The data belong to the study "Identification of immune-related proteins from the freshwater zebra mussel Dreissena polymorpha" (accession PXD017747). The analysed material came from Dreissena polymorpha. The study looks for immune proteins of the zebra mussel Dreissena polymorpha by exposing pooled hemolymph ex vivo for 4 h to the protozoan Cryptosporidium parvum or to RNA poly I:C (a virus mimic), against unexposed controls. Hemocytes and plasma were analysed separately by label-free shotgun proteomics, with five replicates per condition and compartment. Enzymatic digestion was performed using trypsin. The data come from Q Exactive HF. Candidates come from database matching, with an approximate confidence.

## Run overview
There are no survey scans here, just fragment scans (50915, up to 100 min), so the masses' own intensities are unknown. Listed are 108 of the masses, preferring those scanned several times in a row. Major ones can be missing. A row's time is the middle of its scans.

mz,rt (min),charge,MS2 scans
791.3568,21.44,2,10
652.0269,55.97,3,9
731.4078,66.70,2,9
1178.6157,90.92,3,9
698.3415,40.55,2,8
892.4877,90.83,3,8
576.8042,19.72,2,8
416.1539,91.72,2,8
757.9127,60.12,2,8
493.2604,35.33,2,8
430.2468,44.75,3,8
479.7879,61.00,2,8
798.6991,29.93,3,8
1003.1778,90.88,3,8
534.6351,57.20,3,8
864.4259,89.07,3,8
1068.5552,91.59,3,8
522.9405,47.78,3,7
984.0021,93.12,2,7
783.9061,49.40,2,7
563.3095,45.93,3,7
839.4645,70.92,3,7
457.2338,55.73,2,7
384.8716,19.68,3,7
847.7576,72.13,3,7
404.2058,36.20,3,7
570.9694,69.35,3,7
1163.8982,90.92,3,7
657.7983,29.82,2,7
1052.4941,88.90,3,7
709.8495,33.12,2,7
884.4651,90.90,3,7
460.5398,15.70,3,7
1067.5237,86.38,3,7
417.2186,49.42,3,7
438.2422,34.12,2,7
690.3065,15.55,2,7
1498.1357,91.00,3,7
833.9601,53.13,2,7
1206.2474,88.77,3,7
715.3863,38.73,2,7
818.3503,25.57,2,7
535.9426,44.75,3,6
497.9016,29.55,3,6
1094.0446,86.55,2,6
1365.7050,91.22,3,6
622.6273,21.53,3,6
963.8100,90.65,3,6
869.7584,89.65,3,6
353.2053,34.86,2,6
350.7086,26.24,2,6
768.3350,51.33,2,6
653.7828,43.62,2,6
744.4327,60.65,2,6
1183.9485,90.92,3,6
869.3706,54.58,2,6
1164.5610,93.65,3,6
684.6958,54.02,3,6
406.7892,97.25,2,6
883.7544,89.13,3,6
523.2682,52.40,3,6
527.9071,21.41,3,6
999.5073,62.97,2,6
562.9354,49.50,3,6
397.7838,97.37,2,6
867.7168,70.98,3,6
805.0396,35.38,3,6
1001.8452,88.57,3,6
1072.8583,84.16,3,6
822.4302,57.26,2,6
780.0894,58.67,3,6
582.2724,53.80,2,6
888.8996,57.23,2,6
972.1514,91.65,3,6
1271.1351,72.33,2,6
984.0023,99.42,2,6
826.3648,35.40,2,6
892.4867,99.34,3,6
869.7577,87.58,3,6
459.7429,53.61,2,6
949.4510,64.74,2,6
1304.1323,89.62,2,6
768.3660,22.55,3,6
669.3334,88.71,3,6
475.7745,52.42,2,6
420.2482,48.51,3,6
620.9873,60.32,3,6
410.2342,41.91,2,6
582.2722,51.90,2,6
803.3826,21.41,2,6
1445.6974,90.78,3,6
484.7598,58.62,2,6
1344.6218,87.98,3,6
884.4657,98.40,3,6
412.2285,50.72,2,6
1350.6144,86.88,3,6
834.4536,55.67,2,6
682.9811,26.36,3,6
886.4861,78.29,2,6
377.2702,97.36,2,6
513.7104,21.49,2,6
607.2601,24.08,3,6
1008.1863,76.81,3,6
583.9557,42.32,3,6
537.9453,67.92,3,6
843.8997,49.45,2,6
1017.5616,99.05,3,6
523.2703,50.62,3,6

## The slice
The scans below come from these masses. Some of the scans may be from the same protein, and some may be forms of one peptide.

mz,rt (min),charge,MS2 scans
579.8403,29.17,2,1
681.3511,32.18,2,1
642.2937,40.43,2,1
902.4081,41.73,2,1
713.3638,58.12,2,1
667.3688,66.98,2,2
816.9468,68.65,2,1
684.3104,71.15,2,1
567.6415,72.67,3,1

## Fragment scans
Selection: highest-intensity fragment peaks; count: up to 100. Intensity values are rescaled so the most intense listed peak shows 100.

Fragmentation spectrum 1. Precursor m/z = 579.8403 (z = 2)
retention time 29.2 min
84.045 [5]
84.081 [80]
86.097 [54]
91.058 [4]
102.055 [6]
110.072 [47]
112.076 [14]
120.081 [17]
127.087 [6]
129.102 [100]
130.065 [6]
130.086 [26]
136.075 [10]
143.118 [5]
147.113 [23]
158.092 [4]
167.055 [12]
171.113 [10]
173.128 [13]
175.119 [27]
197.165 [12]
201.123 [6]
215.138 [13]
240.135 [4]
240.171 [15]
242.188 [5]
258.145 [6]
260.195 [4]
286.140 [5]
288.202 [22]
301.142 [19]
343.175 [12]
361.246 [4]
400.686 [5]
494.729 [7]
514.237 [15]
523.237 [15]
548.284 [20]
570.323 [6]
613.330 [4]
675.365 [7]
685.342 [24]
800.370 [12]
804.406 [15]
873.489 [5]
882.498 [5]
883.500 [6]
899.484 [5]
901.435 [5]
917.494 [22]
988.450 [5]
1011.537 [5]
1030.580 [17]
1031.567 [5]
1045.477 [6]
ID: KLIEANETLK - almost certain, 99%
Matched peaks: 84.05 E-H2O immonium | 84.08 K-NH3 immonium | 86.10 L/I immonium | 102.06 E immonium | 129.10 y1-H2O | 130.09 y1-NH3 | 147.11 y1 | 242.19 b2 | 260.20 y2 | 361.25 y3 | 675.37 y6 | 804.41 y7 | 899.48 b8 | 917.49 y8 | 1030.58 y9

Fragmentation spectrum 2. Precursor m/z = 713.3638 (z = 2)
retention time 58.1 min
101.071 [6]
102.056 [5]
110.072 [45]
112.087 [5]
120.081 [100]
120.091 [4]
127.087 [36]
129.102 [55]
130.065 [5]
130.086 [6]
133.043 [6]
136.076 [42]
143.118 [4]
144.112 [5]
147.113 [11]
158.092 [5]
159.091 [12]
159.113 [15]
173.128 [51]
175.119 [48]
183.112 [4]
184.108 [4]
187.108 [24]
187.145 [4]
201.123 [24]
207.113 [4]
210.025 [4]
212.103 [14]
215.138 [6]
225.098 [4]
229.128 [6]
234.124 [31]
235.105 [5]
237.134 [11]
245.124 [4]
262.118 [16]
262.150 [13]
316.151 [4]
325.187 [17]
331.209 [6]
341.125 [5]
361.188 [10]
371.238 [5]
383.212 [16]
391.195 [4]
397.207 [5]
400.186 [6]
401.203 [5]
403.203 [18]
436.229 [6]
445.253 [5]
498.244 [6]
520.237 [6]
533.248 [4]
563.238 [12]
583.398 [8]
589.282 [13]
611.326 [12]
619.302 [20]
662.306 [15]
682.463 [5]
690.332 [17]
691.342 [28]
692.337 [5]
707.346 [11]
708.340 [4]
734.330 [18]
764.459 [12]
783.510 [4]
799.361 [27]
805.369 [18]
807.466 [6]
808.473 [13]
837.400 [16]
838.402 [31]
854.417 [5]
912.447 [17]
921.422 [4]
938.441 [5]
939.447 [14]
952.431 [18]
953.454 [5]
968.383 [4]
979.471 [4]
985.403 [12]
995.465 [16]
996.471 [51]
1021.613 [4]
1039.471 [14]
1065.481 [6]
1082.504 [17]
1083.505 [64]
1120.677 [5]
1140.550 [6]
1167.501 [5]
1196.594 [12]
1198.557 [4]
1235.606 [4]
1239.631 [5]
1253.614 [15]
ID: SVVDLLHVC(cam)NGGR - highly likely, 90%
Matched peaks: 110.07 H immonium | 112.09 R-NH3 immonium | 133.04 C(cam) immonium | 158.09 y1-NH3 | 159.11 a2 | 175.12 y1 | 187.11 b2 | 400.19 y7 2+ | 401.20 b4 | 403.20 y4 | 563.24 y5 | 589.28 b11-NH3 2+ | 662.31 y6 | 799.36 y7 | 912.45 y8 | 1140.55 y10 | 1239.63 y11

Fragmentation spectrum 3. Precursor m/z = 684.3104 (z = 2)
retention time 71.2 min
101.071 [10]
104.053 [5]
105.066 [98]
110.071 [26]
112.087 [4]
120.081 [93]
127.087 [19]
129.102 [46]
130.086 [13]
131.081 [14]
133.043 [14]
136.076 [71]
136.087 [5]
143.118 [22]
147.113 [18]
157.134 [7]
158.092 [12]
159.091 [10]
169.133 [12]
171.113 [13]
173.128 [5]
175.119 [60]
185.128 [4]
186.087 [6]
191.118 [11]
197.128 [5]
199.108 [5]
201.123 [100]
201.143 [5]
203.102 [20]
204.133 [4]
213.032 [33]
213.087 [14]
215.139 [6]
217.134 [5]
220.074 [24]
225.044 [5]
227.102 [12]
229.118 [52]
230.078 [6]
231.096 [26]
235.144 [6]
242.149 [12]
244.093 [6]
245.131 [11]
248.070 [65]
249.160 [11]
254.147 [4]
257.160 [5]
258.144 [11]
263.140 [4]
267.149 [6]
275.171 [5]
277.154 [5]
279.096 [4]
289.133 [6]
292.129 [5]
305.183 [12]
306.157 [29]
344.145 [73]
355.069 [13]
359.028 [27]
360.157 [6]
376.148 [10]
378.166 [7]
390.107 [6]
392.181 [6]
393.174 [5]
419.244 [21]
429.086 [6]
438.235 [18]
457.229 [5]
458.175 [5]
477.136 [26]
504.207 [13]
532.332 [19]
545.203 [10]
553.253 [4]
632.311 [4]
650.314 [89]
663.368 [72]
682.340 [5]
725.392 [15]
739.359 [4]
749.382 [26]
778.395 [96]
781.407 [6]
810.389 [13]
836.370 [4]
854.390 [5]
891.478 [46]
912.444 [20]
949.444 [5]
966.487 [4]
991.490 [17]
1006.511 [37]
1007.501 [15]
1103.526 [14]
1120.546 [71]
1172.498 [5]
ID: SC(cam)NDIDMLIMR - almost certain, 99%
Matched peaks: 104.05 M immonium | 112.09 R-NH3 immonium | 133.04 C(cam) immonium | 158.09 y1-NH3 | 175.12 y1 | 220.07 a2 | 248.07 b2 | 289.13 y2-NH3 | 306.16 y2 | 344.15 DID internal | 360.16 IDM internal | 390.11 C(cam)ND internal | 419.24 y3 | 477.14 b4 | 532.33 y4 | 663.37 y5 | 778.40 y6 | 891.48 y7 | 1006.51 y8 | 1103.53 y9-NH3 | 1120.55 y9

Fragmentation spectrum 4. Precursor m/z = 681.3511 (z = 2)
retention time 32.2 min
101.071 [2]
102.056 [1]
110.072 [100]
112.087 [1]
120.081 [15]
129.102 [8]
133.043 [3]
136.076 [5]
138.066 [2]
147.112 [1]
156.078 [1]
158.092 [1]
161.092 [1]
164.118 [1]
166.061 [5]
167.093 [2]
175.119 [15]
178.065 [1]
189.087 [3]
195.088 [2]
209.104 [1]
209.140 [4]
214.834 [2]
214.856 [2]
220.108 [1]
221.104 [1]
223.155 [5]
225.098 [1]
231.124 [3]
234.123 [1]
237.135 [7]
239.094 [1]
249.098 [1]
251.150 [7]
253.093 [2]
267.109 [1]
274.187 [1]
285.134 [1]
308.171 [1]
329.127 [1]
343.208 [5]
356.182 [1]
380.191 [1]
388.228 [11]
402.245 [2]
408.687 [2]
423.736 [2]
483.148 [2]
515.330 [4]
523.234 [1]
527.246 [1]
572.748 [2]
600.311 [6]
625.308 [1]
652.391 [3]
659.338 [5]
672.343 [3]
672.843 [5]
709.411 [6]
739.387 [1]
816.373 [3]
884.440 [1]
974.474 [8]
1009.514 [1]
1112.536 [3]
ID: TSFGNVRPDVNR - highly likely, 90%
Matched peaks: 112.09 R-NH3 immonium | 120.08 F immonium | 158.09 y1-NH3 | 161.09 a2 | 175.12 y1 | 189.09 b2 | 388.23 y3 | 600.31 y5 | 672.34 precursor-H2O 2+ | 672.84 precursor-NH3 2+ | 739.39 y6-NH3 | 974.47 b9 | 1009.51 y9-NH3

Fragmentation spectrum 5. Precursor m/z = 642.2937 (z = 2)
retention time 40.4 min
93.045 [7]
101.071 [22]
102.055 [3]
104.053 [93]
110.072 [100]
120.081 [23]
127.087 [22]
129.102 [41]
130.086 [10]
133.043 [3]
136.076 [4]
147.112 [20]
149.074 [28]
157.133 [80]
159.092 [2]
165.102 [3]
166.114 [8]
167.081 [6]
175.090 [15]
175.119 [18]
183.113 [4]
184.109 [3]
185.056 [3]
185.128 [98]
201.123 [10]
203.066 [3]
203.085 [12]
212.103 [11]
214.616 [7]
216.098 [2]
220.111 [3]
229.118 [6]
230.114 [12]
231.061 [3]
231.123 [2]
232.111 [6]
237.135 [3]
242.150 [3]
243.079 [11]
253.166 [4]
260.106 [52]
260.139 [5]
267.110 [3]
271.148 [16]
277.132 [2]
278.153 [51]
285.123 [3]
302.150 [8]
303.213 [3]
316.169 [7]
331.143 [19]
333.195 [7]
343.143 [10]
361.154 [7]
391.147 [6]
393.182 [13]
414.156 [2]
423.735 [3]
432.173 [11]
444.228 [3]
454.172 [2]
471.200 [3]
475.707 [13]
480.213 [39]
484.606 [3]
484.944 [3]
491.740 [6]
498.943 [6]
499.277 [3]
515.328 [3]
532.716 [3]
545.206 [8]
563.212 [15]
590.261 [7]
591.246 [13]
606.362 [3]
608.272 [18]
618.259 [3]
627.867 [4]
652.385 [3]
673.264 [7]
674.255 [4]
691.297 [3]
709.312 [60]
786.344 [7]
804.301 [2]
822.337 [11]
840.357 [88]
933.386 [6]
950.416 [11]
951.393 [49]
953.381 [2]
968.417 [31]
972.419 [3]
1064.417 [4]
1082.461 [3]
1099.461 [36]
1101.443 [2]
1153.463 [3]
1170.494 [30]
ID: IAMQMTQSDMK - almost certain, 99%
Matched peaks: 101.07 Q immonium | 104.05 M immonium | 129.10 y1-H2O | 130.09 y1-NH3 | 147.11 y1 | 157.13 a2 | 175.09 AM-CO internal | 185.06 SD-H2O internal | 185.13 b2 | 203.07 SD internal | 203.09 AM internal | 212.10 TQ-H2O internal | 216.10 QS internal | 230.11 TQ internal | 232.11 MQ-CO internal | 260.11 MQ internal | 278.15 y2 | 316.17 b3 | 331.14 AMQ internal | 343.14 QMT-H2O internal | 361.15 QMT internal | 391.15 MQM internal | 393.18 y3 | 432.17 TQSD internal | 444.23 b4 | 475.71 y8-H2O 2+ | 480.21 y4 | 590.26 y5-H2O | 591.25 y5-NH3 | 608.27 y5 | 709.31 y6 | 840.36 y7 | 950.42 y8-H2O | 951.39 y8-NH3 | 968.42 y8 | 1099.46 y9 | 1153.46 y10-NH3 | 1170.49 y10

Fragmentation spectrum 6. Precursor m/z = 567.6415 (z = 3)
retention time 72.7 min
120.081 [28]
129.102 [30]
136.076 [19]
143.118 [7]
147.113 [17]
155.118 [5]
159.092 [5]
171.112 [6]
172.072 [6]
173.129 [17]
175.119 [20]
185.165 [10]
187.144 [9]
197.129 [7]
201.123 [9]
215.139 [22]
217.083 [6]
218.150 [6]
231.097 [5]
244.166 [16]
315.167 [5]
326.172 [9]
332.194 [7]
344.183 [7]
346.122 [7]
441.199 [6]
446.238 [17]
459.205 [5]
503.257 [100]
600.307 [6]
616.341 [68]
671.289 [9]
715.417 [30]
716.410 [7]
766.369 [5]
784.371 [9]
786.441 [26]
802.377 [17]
ID: ITELSEELAVIGNNAK - almost certain, 99%
Matched peaks: 129.10 y1-H2O | 143.12 AV-CO internal | 147.11 y1 | 171.11 AV internal | 172.07 GN internal | 187.14 a2 | 197.13 b2-H2O | 201.12 y2-NH3 | 215.14 b2 | 217.08 SE internal | 218.15 y2 | 231.10 TE internal | 315.17 y3-NH3 | 326.17 b3-H2O | 332.19 y3 | 344.18 b3 | 346.12 SEE internal | 446.24 y4 | 459.21 ELSE internal | 503.26 y5 | 616.34 y6 | 715.42 y7 | 784.37 b7-H2O | 786.44 y8 | 802.38 b7

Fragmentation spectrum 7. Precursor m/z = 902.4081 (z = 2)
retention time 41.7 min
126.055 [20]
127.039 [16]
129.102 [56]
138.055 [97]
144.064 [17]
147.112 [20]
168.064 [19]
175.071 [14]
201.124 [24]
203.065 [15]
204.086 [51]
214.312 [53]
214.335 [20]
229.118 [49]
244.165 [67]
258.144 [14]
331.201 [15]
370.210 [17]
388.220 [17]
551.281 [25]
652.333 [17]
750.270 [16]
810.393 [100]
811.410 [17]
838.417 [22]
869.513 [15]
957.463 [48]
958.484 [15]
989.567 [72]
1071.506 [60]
ID: LDSSDSQNFGTTYGSPK - almost certain, 99%
Matched peaks: 129.10 y1-H2O | 147.11 y1 | 175.07 SS internal | 201.12 a2 | 203.07 DS internal | 229.12 b2 | 244.17 y2 | 331.20 y3 | 370.21 y4-H2O | 388.22 y4 | 551.28 y5 | 652.33 y6 | 810.39 y8 | 957.46 y9 | 1071.51 y10

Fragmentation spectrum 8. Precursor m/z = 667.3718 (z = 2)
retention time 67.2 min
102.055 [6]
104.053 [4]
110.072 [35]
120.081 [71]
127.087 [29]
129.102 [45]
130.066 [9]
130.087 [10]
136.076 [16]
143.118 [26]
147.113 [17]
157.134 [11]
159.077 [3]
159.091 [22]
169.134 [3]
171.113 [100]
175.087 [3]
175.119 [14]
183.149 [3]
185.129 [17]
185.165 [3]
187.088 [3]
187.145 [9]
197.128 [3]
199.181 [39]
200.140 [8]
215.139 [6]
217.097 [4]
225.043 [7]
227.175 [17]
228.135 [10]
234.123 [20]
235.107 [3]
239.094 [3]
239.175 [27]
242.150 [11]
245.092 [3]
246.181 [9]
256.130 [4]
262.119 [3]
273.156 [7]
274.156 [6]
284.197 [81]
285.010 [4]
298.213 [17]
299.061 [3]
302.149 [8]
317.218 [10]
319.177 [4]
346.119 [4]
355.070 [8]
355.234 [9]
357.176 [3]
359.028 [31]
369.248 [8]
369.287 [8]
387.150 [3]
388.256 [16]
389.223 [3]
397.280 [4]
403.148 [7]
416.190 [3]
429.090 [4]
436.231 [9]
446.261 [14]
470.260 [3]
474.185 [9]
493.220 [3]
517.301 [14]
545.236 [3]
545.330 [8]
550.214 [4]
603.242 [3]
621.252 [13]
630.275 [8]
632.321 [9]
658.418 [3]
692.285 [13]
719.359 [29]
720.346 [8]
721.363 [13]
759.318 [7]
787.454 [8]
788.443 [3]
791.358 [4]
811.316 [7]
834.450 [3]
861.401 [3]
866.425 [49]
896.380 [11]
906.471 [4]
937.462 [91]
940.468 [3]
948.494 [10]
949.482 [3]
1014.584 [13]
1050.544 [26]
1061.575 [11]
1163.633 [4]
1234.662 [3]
ID: VALIAFSDEAAVK - almost certain, 99%
Matched peaks: 102.06 E immonium | 120.08 F immonium | 129.10 y1-H2O | 130.09 y1-NH3 | 143.12 a2 | 147.11 y1 | 157.13 AL-CO internal | 171.11 b2 | 185.13 AL internal | 199.18 LI-CO internal | 217.10 FS-H2O internal | 227.18 LI internal | 235.11 FS internal | 242.15 AAV internal | 246.18 y2 | 284.20 b3 | 298.21 ALI internal | 317.22 y3 | 369.25 ALIA internal | 369.29 a4 | 387.15 DEAA internal | 388.26 y4 | 397.28 b4 | 403.15 SDEA internal | 517.30 y5 | 632.32 y6 | 719.36 y7 | 866.43 y8 | 937.46 y9 | 1050.54 y10 | 1163.63 y11 | 1234.66 y12

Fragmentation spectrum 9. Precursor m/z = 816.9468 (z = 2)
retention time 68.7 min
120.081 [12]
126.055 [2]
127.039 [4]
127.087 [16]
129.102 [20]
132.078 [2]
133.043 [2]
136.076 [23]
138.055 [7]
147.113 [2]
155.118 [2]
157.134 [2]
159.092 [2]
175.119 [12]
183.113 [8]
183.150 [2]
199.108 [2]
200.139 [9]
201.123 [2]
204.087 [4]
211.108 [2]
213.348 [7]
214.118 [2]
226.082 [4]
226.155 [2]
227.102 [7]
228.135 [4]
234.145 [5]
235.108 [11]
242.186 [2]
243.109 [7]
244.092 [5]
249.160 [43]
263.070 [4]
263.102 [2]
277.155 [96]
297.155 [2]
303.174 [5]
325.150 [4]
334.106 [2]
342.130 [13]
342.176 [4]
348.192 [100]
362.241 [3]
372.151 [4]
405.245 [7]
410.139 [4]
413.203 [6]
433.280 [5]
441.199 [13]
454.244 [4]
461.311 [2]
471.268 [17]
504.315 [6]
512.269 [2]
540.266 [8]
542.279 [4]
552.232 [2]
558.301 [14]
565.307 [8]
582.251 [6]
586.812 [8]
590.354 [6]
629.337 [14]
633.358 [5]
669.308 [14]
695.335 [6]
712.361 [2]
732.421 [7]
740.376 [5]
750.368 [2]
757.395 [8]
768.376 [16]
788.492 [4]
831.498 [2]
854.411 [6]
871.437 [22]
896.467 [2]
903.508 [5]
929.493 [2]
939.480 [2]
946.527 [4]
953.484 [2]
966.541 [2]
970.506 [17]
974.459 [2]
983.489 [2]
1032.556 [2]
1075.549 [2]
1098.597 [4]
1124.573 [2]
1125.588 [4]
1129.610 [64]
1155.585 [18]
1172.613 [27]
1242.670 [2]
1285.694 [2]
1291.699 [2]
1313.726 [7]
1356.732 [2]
ID: IYALPEDVVEVK(carb)SK - highly likely, 90%
Matched peaks: 129.10 y1-H2O | 136.08 Y immonium | 147.11 y1 | 199.11 PE-CO internal | 227.10 PE internal | 234.15 y2 | 235.11 YA internal | 249.16 a2 | 277.16 b2 | 342.13 PED internal | 348.19 b3 | 405.25 y3 | 441.20 PEDV internal | 504.32 y4 | 540.27 PEDVV internal | 586.81 y10 2+ | 633.36 y5 | 669.31 PEDVVE internal | 732.42 y6 | 831.50 y7 | 929.49 y8-NH3 | 946.53 y8 | 1075.55 y9 | 1155.59 y10-NH3 | 1172.61 y10 | 1285.69 y11 | 1356.73 y12

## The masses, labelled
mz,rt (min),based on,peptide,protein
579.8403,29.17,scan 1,KLIEANETLK,NADPH-dependent FMN reductase-like domain-containing protein (A0A9D4DAF2)
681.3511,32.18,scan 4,TSFGNVRPDVNR,VWFA domain-containing protein (A0A9D4K1N8)
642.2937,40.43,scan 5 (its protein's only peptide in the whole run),IAMQMTQSDMK,Uncharacterized protein (A0A9D4M2A8) (rests on one peptide)
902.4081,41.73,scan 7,LDSSDSQNFGTTYGSPK,PDZ and LIM domain protein Zasp (A0A9D4RIS3)
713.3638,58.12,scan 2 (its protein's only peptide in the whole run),SVVDLLHVC(cam)NGGR,Vitelline membrane outer layer protein 1 homolog (A0A9D3YDF4) (rests on one peptide)
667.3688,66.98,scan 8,VALIAFSDEAAVK,VWFA domain-containing protein (A0A9D4K1N8)
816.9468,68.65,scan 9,IYALPEDVVEVK(carb)SK,Calponin-homology (CH) domain-containing protein (A0A9D4RV60)
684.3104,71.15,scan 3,SC(cam)NDIDMLIMR,PDZ and LIM domain protein Zasp (A0A9D4RIS3)
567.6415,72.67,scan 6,ITELSEELAVIGNNAK,Tropomyosin (A0A9D4QRY0)

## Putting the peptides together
- Scans 3 and 7: 2 peptides of PDZ and LIM domain protein Zasp (DPMN_030917, A0A9D4RIS3). These scans cover residues 81-91 and 249-265 of its 427 residues.
- Scans 4 and 8: 2 peptides of VWFA domain-containing protein (DPMN_105193, A0A9D4K1N8). These scans cover residues 293-305 and 528-539 of its 624 residues.